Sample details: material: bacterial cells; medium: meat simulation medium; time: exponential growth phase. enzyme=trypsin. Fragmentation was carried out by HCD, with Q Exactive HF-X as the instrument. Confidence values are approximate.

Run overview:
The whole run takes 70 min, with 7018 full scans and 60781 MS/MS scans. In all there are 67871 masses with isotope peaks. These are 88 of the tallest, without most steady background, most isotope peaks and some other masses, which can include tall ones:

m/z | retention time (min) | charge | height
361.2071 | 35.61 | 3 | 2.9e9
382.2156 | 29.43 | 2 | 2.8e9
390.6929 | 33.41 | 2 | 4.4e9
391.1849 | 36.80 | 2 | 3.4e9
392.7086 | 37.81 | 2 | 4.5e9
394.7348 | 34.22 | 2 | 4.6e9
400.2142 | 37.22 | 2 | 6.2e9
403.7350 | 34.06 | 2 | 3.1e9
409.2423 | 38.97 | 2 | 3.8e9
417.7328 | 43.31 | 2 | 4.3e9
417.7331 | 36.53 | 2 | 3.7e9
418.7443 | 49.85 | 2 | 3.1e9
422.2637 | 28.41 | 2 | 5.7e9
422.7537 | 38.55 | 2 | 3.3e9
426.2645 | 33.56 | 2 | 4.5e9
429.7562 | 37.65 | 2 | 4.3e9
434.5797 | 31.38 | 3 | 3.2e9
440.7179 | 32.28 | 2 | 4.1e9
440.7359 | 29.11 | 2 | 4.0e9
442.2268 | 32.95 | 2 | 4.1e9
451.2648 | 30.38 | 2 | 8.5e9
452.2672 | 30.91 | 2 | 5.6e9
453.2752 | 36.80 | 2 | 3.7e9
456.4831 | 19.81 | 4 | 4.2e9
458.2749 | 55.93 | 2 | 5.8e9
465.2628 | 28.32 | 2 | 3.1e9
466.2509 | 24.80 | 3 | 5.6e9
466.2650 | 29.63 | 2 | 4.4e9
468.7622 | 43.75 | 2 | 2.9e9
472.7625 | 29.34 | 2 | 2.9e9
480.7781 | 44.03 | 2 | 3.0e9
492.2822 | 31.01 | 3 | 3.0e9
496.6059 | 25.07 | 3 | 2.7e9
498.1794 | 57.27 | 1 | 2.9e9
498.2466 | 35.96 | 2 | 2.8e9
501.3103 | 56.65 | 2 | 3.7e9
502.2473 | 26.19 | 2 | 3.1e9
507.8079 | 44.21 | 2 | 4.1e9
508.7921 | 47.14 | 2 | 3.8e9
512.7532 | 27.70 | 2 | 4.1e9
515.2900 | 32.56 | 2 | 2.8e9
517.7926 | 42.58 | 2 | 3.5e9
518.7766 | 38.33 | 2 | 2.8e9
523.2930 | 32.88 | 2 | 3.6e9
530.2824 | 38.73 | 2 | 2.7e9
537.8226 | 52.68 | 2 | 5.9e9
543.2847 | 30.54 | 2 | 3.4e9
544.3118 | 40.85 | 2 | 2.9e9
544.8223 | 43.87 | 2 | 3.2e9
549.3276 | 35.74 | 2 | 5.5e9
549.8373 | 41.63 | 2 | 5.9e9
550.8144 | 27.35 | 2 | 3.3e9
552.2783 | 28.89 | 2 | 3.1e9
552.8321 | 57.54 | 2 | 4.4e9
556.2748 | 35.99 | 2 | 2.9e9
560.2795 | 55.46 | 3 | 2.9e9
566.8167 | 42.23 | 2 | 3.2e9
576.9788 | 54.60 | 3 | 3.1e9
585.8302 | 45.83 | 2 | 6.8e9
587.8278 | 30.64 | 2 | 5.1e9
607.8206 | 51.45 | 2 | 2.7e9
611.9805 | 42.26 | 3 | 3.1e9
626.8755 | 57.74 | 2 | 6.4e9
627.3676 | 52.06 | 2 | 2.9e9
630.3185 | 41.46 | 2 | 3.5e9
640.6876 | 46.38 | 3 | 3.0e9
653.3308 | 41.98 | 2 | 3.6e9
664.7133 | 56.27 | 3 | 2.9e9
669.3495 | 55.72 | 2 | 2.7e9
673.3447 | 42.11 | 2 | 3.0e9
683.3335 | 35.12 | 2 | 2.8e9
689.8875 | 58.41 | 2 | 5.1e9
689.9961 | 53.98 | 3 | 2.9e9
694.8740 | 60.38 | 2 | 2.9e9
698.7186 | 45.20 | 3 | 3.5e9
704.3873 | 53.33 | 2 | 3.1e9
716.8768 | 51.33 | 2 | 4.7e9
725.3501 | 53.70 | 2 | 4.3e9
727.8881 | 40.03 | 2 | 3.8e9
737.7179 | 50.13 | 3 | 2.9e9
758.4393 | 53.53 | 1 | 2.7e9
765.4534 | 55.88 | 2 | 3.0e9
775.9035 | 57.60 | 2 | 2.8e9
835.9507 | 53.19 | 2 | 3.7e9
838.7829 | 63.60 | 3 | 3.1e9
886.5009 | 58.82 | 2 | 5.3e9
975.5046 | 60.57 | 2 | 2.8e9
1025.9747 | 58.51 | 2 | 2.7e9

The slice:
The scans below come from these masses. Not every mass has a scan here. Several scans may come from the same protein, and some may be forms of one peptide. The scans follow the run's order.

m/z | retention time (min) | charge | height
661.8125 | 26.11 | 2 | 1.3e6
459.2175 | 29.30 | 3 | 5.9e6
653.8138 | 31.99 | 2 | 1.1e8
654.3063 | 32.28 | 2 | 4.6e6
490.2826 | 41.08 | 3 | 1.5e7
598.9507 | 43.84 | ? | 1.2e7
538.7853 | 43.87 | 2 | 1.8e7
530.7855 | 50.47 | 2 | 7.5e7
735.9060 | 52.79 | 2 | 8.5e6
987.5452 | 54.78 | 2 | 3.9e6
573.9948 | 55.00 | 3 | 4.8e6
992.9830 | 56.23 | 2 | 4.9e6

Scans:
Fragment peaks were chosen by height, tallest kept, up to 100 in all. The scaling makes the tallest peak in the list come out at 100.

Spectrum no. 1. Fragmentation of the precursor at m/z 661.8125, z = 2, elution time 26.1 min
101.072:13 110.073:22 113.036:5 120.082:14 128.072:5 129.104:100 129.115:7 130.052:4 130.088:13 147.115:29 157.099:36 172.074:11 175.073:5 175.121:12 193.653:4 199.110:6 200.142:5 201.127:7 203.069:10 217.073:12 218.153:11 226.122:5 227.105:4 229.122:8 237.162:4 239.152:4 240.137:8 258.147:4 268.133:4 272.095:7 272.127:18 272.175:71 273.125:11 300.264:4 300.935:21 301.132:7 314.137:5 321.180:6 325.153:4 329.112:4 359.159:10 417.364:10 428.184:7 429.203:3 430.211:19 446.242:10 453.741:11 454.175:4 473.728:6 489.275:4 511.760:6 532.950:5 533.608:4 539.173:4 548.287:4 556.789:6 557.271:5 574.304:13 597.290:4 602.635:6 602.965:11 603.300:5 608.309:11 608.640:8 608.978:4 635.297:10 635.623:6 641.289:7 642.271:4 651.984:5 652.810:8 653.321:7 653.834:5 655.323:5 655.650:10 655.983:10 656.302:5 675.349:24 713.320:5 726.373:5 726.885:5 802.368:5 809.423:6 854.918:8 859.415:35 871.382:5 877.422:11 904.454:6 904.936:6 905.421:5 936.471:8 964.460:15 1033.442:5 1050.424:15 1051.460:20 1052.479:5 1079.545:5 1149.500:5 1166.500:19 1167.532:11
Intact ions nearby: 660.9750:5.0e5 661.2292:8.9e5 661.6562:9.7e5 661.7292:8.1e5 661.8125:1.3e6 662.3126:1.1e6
Assignment: GVDSSW[Oxidation]TQNNAK
Match confidence: probable, 90%
Source protein: Nitroreductase family protein (KII88_08995, A0AB35G242)
Annotation: a2+ = 129.104 | b2+ = 157.099 | y7-H2O+ = 859.415 | y1+ = 147.115 | y6+ = 675.349 | y7-H2O++ = 430.211 | b3+ = 272.127 | y8+ = 964.460 | y1-NH3+ = 130.088 | y5+ = 574.304 | immonium Q = 101.072 | y7+ = 877.422 | y2+ = 218.153 | y4+ = 446.242 | int(DS) = 203.069 | b4+ = 359.159 | precursor-H2O++ = 652.810 | y2-NH3+ = 201.127 | b5-H2O+ = 428.184 | y8-H2O++ = 473.728 | y10-NH3+ = 1149.500 | int(SS) = 175.073 | y2-H2O+ = 200.142 | y5-NH3+ = 557.271

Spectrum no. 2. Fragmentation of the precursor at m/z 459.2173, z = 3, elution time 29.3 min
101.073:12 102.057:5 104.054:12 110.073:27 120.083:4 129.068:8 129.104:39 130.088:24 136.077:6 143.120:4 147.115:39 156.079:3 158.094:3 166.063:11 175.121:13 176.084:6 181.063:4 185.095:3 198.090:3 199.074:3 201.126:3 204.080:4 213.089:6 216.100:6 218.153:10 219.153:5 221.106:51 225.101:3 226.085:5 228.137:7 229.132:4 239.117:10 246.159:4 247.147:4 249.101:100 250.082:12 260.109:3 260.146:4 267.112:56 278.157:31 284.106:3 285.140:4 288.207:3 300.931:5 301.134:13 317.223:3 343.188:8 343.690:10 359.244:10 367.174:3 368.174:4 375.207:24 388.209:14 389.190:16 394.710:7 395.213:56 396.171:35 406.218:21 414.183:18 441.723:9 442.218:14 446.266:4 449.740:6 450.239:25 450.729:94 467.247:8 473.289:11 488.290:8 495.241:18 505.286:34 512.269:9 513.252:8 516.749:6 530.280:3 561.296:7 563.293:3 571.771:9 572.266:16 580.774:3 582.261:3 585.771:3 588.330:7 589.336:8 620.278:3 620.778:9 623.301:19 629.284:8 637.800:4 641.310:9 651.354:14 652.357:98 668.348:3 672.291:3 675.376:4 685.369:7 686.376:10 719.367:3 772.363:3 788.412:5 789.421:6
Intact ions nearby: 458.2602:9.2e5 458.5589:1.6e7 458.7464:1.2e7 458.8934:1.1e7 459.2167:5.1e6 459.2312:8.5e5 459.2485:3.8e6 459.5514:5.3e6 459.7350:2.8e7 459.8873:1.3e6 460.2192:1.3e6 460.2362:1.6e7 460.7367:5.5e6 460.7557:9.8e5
Assignment: TNQDEHYELAR
Match confidence: probable, 90%
Source protein: tRNA1(Val) (Adenine(37)-N6)-methyltransferase (KIJ07_06540, A0ABS7V4Q4)
Annotation: immonium H = 110.073 | y9-NH3++ = 572.266 | y5+ = 651.354 | y1+ = 175.121 | immonium Q = 101.073 | y3+ = 359.244 | y9-H2O++ = 571.771 | y4+ = 488.290 | y10-NH3++ = 629.284 | y6++ = 394.710 | b2+ = 216.100 | immonium Y = 136.077 | y8++ = 516.749 | y6+ = 788.412 | immonium E = 102.057 | y10++ = 637.800 | y2+ = 246.159 | y2-NH3+ = 229.132 | b2-NH3+ = 199.074 | y9++ = 580.774 | b2-H2O+ = 198.090 | y1-NH3+ = 158.094
Probable second peptide in the scan: EHFVQMK, 2+, precursor 459.73. Ions: y1+ = 147.115 | b2+ = 267.112 | y2+ = 278.157 | y3+ = 406.218 | b3+ = 414.183 | y4+ = 505.286 | b4+ = 513.252 | b5+ = 641.310 | y5+ = 652.357 | y6+ = 789.421

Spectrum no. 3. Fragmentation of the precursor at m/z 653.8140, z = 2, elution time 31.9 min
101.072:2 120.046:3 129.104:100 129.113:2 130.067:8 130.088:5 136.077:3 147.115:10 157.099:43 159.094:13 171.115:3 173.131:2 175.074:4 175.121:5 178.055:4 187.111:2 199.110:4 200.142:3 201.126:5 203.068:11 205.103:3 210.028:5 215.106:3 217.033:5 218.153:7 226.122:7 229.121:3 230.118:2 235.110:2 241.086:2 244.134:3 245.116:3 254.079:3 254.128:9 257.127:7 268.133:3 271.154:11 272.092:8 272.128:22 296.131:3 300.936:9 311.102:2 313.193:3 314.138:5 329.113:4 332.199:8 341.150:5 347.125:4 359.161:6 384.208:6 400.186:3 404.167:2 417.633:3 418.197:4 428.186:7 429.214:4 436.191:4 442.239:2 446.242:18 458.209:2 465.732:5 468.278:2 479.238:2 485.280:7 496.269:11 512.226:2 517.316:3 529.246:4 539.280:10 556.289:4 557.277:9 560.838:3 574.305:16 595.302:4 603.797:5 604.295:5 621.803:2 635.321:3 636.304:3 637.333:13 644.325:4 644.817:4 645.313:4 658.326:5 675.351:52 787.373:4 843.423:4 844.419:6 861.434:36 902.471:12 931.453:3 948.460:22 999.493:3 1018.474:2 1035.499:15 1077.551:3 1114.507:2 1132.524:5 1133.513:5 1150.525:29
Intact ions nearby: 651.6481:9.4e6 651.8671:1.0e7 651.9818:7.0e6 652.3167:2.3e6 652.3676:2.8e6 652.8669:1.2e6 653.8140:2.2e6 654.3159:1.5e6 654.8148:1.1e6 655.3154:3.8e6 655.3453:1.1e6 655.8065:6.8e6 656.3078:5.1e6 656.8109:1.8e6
Compared with scan 1, the neutral mass is about 16.00 Da lighter. Recurring here: that scan's b2+, b3+, b4+, y1+, y2+, y4+, y5+ and y6+. Moved by the same mass: that scan's y7+ to 861.434, y8+ to 948.460.
Assignment: GVDSSWTQNNAK
Match confidence: confident, 99%
Source protein: Nitroreductase family protein (KII88_08995, A0AB35G242)
Annotation: a2+ = 129.104 | y6+ = 675.351 | b2+ = 157.099 | y7+ = 861.434 | y10+ = 1150.525 | b3+ = 272.128 | y8+ = 948.460 | y4+ = 446.242 | y5+ = 574.305 | y9+ = 1035.499 | immonium W = 159.094 | int(DS) = 203.068 | y1+ = 147.115 | y5-NH3+ = 557.277 | y3+ = 332.199 | y2+ = 218.153 | b5-H2O+ = 428.186 | b4+ = 359.161 | y6-NH3+ = 658.326 | y2-NH3+ = 201.126 | y1-NH3+ = 130.088 | y8-H2O++ = 465.732 | y10-H2O+ = 1132.524 | b4-H2O+ = 341.150 | y10-NH3+ = 1133.513 | int(SS) = 175.074 | y7-H2O+ = 843.423 | y4-NH3+ = 429.214 | y2-H2O+ = 200.142 | a3+ = 244.134 | int(VD) = 215.106 | immonium Q = 101.072 | int(TQ) = 230.118 | y9-NH3+ = 1018.474 | int(VD-CO) = 187.111 | int(TQNN) = 458.209

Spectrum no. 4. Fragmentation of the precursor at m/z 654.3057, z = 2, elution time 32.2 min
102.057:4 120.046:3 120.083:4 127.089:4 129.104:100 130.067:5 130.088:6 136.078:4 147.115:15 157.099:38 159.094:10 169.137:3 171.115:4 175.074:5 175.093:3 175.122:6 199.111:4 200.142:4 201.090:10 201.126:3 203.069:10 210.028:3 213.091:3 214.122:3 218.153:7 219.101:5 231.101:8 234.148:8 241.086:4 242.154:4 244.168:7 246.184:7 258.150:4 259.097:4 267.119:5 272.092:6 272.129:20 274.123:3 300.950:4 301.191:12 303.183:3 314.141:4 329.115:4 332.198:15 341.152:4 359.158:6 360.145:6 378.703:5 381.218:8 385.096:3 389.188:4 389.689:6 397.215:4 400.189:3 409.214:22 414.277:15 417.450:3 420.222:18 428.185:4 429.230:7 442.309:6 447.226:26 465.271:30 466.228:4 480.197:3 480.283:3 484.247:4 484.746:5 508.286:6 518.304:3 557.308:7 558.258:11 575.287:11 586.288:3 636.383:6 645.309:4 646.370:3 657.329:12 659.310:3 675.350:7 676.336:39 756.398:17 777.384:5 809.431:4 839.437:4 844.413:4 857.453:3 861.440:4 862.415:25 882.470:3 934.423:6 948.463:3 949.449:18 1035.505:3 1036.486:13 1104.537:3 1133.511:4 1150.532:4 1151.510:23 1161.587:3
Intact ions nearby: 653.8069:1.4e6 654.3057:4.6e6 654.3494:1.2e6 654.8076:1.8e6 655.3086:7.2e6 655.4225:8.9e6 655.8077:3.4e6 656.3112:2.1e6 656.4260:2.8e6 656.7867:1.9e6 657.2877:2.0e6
Compared with scan 3, the neutral mass is about 0.98 Da heavier. Recurring here: scan 3's b2+, b3+, b4+, y1+, y2+ and y3+. Shifted by that mass: that scan's y4+ to 447.226, y5+ to 575.287, y6+ to 676.336, y7+ to 862.415, y8+ to 949.449.
Assignment: GVDSSWTQN[Deamidated]NAK
Match confidence: probable, 95%
Source protein: Nitroreductase family protein (KII88_08995, A0AB35G242)
Annotation: a2+ = 129.104 | y6+ = 676.336 | b2+ = 157.099 | y4+ = 447.226 | y7+ = 862.415 | y10+ = 1151.510 | b3+ = 272.129 | y8+ = 949.449 | y3+ = 332.198 | y1+ = 147.115 | y9+ = 1036.486 | y5+ = 575.287 | y5-NH3+ = 558.258 | immonium W = 159.094 | int(DS) = 203.069 | y2+ = 218.153 | y1-NH3+ = 130.088 | b4+ = 359.158 | int(SS) = 175.074 | b5-H2O+ = 428.185 | y10-H2O+ = 1133.511 | y7-H2O+ = 844.413 | b4-H2O+ = 341.152 | y8-H2O++ = 466.228 | y2-H2O+ = 200.142 | y6-NH3+ = 659.310 | y2-NH3+ = 201.126 | int(SW) = 274.123

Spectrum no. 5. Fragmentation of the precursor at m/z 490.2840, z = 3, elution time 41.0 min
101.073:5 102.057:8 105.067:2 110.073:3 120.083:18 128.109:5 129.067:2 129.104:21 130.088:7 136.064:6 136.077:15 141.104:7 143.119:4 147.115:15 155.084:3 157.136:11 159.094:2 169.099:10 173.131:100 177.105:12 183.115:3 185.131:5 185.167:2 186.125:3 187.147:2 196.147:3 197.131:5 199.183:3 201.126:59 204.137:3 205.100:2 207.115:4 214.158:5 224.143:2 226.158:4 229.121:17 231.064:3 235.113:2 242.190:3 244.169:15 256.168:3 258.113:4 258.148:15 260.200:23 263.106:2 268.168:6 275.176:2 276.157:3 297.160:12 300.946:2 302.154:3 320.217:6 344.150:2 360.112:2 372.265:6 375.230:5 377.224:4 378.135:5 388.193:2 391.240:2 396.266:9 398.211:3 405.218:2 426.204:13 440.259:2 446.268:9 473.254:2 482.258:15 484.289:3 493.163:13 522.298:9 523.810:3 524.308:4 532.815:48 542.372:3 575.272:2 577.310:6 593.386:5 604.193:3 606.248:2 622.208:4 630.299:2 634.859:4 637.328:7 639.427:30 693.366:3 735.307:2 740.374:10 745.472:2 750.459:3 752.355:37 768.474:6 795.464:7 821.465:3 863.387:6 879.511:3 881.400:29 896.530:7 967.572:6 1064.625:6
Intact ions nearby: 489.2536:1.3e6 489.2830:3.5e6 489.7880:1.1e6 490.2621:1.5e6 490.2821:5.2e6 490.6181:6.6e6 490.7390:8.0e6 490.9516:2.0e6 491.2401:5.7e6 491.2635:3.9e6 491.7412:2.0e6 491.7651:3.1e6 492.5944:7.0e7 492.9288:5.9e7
Assignment: SIGFPAQEPGIKPK
Match confidence: confident, 99%
Source protein: Nitroreductase family protein (KII88_08995, A0AB35G242)
Annotation: a2+ = 173.131 | b2+ = 201.126 | y10++ = 532.815 | y6+ = 639.427 | y1-H2O+ = 129.104 | immonium F = 120.083 | y1+ = 147.115 | b3+ = 258.148 | y2+ = 244.169 | int(PAQE) = 426.204 | int(GF-CO) = 177.105 | int(PAQ) = 297.160 | int(PA) = 169.099 | int(PGIK) = 396.266 | immonium E = 102.057 | y8+ = 896.530 | y1-NH3+ = 130.088 | int(PA-CO) = 141.104 | y9+ = 967.572 | y3+ = 372.265 | y6++ = 320.217 | y7+ = 768.474 | int(PGI) = 268.168 | y10+ = 1064.625 | immonium Q = 101.073 | y2-H2O+ = 226.158 | a4+ = 377.224 | y12++ = 634.859 | int(QE) = 258.113 | int(GFP) = 302.154 | y8-NH3+ = 879.511 | int(PG) = 155.084 | y5+ = 542.372 | y10-H2O++ = 523.810 | b2-H2O+ = 183.115 | y7-H2O+ = 750.459 | y9++ = 484.289 | int(IK) = 242.190 | int(GF) = 205.100 | y8-NH3++ = 440.259 | b4+ = 405.218

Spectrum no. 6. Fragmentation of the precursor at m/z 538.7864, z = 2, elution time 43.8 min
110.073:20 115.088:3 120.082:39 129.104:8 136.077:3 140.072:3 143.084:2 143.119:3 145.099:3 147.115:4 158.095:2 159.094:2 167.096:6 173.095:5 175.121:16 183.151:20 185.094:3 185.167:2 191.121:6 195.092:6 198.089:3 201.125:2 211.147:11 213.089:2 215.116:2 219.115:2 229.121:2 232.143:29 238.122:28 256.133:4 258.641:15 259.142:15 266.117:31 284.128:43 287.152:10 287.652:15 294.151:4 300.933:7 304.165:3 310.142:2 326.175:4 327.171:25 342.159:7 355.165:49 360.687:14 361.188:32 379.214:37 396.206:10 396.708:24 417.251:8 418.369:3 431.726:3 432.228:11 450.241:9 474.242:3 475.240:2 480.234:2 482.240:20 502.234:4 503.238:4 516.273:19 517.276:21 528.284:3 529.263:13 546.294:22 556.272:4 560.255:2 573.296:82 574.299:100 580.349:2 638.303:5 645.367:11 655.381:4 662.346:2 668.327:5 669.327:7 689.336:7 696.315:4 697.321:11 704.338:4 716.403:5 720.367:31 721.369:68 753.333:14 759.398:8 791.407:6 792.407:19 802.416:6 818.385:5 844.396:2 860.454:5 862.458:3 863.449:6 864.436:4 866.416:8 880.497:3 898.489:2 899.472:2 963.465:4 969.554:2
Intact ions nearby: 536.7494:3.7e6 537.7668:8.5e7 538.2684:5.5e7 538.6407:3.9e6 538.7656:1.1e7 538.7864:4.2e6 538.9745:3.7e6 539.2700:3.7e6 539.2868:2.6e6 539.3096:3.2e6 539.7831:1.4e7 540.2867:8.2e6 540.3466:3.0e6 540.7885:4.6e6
Assignment: LPIDGTWM[Oxidation]K
Match confidence: probable, 90%
Source protein: Nitroreductase family protein (KII88_08995, A0AB35G242)
Annotation: y8++ = 482.240 | a2+ = 183.151 | y6+ = 753.333 | b2+ = 211.147 | y8-CH4SO++ = 450.241 | y7+ = 866.416 | y1-H2O+ = 129.104 | y6-CH4SO+ = 689.336 | y7-CH4SO+ = 802.416 | y5+ = 638.303 | y1+ = 147.115 | y2+ = 294.151 | y8+ = 963.465 | y8-CH4SO+ = 899.472 | y3+ = 480.234 | immonium W = 159.094

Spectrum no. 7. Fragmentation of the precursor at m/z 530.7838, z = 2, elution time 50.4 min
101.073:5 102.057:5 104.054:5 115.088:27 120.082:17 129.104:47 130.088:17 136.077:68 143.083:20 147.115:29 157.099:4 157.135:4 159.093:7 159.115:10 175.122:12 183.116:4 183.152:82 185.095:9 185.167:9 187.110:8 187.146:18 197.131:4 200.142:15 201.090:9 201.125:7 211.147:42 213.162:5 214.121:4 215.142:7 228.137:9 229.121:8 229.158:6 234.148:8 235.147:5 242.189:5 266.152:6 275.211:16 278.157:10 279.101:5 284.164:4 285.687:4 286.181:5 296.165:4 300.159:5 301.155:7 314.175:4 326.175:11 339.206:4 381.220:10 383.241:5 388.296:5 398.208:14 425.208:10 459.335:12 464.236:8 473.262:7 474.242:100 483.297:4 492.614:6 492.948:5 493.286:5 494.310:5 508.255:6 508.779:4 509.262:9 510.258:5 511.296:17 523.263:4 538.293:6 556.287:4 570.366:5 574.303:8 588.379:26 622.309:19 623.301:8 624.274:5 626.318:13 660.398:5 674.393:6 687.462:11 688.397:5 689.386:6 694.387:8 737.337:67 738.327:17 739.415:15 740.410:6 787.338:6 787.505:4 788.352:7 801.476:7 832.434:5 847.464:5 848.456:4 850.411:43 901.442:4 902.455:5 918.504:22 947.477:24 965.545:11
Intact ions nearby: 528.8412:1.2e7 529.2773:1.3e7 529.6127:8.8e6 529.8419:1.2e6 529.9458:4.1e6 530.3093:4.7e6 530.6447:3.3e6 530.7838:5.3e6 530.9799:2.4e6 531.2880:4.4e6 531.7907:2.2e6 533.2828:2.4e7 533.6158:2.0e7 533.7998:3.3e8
Against scan 6, this peptide measures about 16.01 Da lighter. The peaks in common include that scan's b2+ and y1+. Moved by the same mass, divided by the ion's charge: that scan's y3+ to 464.236, y5+ to 622.309, y6+ to 737.337, y8+ to 947.477, y8++ to 474.242.
Assignment: LPIDGTWMK
Match confidence: confident, 99%
Source protein: Nitroreductase family protein (KII88_08995, A0AB35G242)
Annotation: y8++ = 474.242 | a2+ = 183.152 | y6+ = 737.337 | y1-H2O+ = 129.104 | b2+ = 211.147 | y1+ = 147.115 | y8+ = 947.477 | y5+ = 622.309 | y1-NH3+ = 130.088 | int(PID) = 326.175 | y2+ = 278.157 | y3+ = 464.236 | immonium W = 159.093 | immonium M = 104.054

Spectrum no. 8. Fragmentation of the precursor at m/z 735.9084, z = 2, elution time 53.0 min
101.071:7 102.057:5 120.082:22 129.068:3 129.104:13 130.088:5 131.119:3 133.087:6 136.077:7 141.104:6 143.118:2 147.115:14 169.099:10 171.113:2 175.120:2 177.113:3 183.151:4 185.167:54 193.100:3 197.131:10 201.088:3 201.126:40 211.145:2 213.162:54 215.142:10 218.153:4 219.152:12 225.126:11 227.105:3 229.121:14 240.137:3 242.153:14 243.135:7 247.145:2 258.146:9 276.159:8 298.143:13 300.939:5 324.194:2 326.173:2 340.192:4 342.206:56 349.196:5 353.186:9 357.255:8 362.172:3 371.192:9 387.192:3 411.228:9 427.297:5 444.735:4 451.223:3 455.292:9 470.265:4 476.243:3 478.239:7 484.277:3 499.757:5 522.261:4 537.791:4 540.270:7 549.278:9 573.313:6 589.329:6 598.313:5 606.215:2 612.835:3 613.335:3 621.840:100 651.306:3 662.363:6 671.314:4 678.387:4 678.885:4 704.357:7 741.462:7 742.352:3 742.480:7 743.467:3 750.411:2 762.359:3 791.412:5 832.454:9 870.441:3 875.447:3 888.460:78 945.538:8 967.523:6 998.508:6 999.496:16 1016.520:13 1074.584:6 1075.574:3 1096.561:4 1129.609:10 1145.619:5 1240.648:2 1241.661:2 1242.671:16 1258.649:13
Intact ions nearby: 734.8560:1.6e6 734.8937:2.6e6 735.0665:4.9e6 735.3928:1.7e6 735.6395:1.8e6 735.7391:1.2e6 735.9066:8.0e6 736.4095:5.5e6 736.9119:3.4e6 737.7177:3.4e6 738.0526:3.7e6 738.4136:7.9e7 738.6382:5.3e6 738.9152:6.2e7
Assignment: LVEIQPELAEMAK
Match confidence: confident, 99%
Source protein: tRNA1(Val) (Adenine(37)-N6)-methyltransferase (KIJ07_06540, A0ABS7V4Q4)
Annotation: y8+ = 888.460 | b3+ = 342.206 | b2+ = 213.162 | a2+ = 185.167 | y2-NH3+ = 201.126 | y9-NH3+ = 999.496 | y1+ = 147.115 | int(IQ) = 242.153 | y9+ = 1016.520 | y11+ = 1258.649 | y1-H2O+ = 129.104 | int(EI-H2O) = 225.126 | int(EI-CO) = 215.142 | y10+ = 1129.609 | y5+ = 549.278 | b4+ = 455.292 | int(PELA) = 411.228 | immonium Q = 101.071 | int(PELAE) = 540.270 | y4+ = 478.239 | int(EI) = 243.135 | y6+ = 662.363 | y9-H2O+ = 998.508 | y9-H2O++ = 499.757 | y1-NH3+ = 130.088 | a4+ = 427.297 | y3+ = 349.196 | immonium E = 102.057 | y7+ = 791.412 | y2+ = 218.153 | int(PEL) = 340.192 | y8++ = 444.735 | int(PELAEM) = 671.314 | int(VEIQ) = 470.265 | int(PE) = 227.105 | int(AE) = 201.088 | y11-H2O+ isotope = 1241.661 | y11-H2O+ = 1240.648 | b3-H2O+ = 324.194
Probable second peptide in the scan: DIPAELKDLAEEK, 2+, precursor 735.90. Ions: b2+ = 229.121 | y2+ = 276.159 | b3+ = 326.173 | y4+ = 476.243 | y5+ = 589.329 | y6+ = 704.357 | y7+ = 832.454 | y8+ = 945.538 | y9+ = 1074.584 | y10+ = 1145.619 | y11+ = 1242.671

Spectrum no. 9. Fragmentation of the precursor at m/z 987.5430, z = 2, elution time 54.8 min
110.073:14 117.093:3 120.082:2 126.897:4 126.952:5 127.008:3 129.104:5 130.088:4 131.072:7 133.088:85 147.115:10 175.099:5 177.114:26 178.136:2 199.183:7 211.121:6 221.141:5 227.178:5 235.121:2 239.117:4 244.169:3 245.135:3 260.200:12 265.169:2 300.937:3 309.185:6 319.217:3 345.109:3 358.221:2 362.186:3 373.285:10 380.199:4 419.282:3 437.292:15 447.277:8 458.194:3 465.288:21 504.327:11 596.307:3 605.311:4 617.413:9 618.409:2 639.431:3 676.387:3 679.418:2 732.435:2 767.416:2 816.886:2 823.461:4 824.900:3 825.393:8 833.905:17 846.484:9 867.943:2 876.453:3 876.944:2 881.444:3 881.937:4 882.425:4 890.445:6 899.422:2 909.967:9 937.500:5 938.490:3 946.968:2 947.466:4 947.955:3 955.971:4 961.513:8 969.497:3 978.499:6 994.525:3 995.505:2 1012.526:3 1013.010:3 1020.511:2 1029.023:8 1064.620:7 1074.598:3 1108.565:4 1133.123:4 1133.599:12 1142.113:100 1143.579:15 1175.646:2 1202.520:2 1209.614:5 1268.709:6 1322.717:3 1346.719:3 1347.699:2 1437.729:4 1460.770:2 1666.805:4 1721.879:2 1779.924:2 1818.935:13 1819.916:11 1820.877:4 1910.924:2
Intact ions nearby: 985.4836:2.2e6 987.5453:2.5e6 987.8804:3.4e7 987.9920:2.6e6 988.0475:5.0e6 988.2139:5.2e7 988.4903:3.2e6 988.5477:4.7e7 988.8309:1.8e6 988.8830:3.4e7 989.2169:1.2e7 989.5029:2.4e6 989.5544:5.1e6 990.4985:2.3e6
Relative to scan 5, the neutral mass is about 505.24 Da heavier. Shared peaks include that scan's y1+, y2+, y6+ and y10+.
Assignment: AVMGFSIGFPAQEPGIKPK
Match confidence: probable, 90%
Source protein: Nitroreductase family protein (KII88_08995, A0AB35G242)
Annotation: y1+ = 147.115 | y10+ = 1064.620 | y12+ = 1268.709 | y1-H2O+ = 129.104 | y1-NH3+ = 130.088 | y6+ = 639.431 | y2+ = 244.169 | immonium F = 120.082

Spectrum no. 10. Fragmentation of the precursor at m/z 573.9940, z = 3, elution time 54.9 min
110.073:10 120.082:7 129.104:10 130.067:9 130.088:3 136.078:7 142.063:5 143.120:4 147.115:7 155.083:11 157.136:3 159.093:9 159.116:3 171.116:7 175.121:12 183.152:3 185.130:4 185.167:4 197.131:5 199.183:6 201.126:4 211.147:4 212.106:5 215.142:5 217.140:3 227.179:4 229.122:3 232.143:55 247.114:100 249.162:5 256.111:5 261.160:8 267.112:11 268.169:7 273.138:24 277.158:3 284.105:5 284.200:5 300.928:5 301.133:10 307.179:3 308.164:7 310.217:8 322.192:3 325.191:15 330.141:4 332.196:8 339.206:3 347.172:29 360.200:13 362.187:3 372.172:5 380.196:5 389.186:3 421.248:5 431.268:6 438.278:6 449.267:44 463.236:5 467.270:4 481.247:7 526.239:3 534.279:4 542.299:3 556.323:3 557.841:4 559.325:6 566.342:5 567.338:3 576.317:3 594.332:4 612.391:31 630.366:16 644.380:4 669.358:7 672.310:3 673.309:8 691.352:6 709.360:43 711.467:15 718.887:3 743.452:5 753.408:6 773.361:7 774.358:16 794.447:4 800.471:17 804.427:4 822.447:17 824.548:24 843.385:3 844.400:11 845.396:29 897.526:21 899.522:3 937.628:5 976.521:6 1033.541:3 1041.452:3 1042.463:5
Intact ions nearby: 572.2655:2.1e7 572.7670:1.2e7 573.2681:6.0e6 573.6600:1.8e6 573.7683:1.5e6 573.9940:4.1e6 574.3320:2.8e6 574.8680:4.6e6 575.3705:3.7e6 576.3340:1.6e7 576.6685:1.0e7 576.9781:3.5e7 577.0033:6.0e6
Assignment: HELTIDLPGLAQVANK isolated at M+1
Match confidence: confident, 99%
Source protein: tRNA1(Val) (Adenine(37)-N6)-methyltransferase (KIJ07_06540, A0ABS7V4Q4)
Annotation: y9++ = 449.267 | b6+ = 709.360 | y9+ = 897.526 | y8+ = 800.471 | b7+ = 822.447 | y6+ = 630.366 | b2+ = 267.112 | immonium H = 110.073 | y1-H2O+ = 129.104 | y2+ = 261.160 | y3+ = 332.196 | int(LPG) = 268.169 | y1+ = 147.115 | b4+ = 481.247 | b6-H2O+ = 691.352 | b9+ = 976.521 | y5+ = 559.325 | y4+ = 431.268 | y7+ = 743.452 | b3+ = 380.196 | b4-H2O+ = 463.236 | b5+ = 594.332 | int(PGLAQ) = 467.270 | a7+ = 794.447 | b3-H2O+ = 362.187 | b5-H2O+ = 576.317 | int(PGLA) = 339.206 | y1-NH3+ = 130.088 | y5-NH3+ = 542.299

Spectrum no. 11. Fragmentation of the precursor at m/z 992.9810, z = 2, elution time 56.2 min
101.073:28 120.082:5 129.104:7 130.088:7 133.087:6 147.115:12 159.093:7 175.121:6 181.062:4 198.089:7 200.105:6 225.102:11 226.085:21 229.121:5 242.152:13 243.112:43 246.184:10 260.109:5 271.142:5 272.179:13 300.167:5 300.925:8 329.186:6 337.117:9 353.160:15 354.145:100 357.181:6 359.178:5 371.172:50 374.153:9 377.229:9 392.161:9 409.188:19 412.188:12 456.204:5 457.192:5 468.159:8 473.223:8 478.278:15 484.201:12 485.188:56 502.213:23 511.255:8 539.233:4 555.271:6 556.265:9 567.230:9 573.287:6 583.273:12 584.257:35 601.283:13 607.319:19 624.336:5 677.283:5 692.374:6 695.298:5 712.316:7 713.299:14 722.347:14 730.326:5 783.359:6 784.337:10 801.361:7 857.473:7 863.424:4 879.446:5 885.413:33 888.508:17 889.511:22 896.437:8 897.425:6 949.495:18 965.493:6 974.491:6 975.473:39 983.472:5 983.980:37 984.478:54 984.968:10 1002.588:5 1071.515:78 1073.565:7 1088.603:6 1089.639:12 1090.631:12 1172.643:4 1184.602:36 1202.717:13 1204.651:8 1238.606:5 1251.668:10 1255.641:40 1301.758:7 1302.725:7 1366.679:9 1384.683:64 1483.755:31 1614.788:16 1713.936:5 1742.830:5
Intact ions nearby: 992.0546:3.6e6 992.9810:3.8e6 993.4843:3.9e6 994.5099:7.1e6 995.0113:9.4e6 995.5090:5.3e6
Assignment: QNQMVEAISVYDETMVK
Match confidence: confident, 99%
Source protein: Nitroreductase family protein (KII88_08995, A0AB35G242)
Annotation: b3-NH3+ = 354.145 | y9+ = 1071.515 | y12+ = 1384.683 | b4-NH3+ = 485.188 | y8+ = 984.478 | b3+ = 371.172 | b2+ = 243.112 | y11+ = 1255.641 | precursor-H2O++ = 983.980 | y10+ = 1184.602 | b5-NH3+ = 584.257 | y7+ = 885.413 | y13+ = 1483.755 | a1+ = 101.073 | b4+ = 502.213 | b2-NH3+ = 226.085 | y5+ = 607.319 | y14+ = 1614.788 | y4+ = 478.278 | b3-H2O+ = 353.160 | y6+ = 722.347 | b6-NH3+ = 713.299 | b5+ = 601.283 | y1+ = 147.115 | b5-H2O+ = 583.273 | b4-H2O+ = 484.201 | b2-H2O+ = 225.102 | b7-NH3+ = 784.337 | y2+ = 246.184 | y12-H2O+ = 1366.679 | int(NQM) = 374.153 | y3+ = 377.229 | b8-H2O+ = 896.437 | int(NQMV) = 473.223 | b6-H2O+ = 712.316 | b7+ = 801.361 | y1-NH3+ = 130.088 | y1-H2O+ = 129.104 | b8-NH3+ = 897.425 | a5+ = 573.287 | b7-H2O+ = 783.359 | b6+ = 730.326 | int(QMV) = 359.178 | b9-H2O+ = 983.472 | y11-NH3+ = 1238.606 | int(VE) = 229.121 | int(QM) = 260.109 | y15-NH3++ = 863.424

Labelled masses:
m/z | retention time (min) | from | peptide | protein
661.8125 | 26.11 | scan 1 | GVDSSW[Oxidation]TQNNAK | Nitroreductase family protein (A0AB35G242)
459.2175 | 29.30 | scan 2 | TNQDEHYELAR | tRNA1(Val) (Adenine(37)-N6)-methyltransferase (A0ABS7V4Q4)
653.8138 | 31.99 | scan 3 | GVDSSWTQNNAK | Nitroreductase family protein (A0AB35G242)
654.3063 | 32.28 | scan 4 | GVDSSWTQN[Deamidated]NAK | Nitroreductase family protein (A0AB35G242)
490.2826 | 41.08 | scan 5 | SIGFPAQEPGIKPK | Nitroreductase family protein (A0AB35G242)
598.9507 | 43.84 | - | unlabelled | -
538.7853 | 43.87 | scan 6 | LPIDGTWM[Oxidation]K | Nitroreductase family protein (A0AB35G242)
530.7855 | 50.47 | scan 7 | LPIDGTWMK | Nitroreductase family protein (A0AB35G242)
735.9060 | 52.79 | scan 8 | LVEIQPELAEMAK | tRNA1(Val) (Adenine(37)-N6)-methyltransferase (A0ABS7V4Q4)
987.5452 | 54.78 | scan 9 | AVMGFSIGFPAQEPGIKPK | Nitroreductase family protein (A0AB35G242)
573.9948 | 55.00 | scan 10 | HELTIDLPGLAQVANK isolated at M+1 | tRNA1(Val) (Adenine(37)-N6)-methyltransferase (A0ABS7V4Q4)
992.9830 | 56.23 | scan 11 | QNQMVEAISVYDETMVK | Nitroreductase family protein (A0AB35G242)

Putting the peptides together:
- Scans 1, 3, 4, 5, 6, 7, 9 and 11: 5 peptides of Nitroreductase family protein (KII88_08995, A0AB35G242). These scans cover residues 158-185, 190-206 and 212-223 of its 246 residues.
- Scans 2, 8 and 10: 3 peptides of tRNA1(Val) (Adenine(37)-N6)-methyltransferase (KIJ07_06540, A0ABS7V4Q4). These scans cover residues 76-88 and 137-163 of its 253 residues.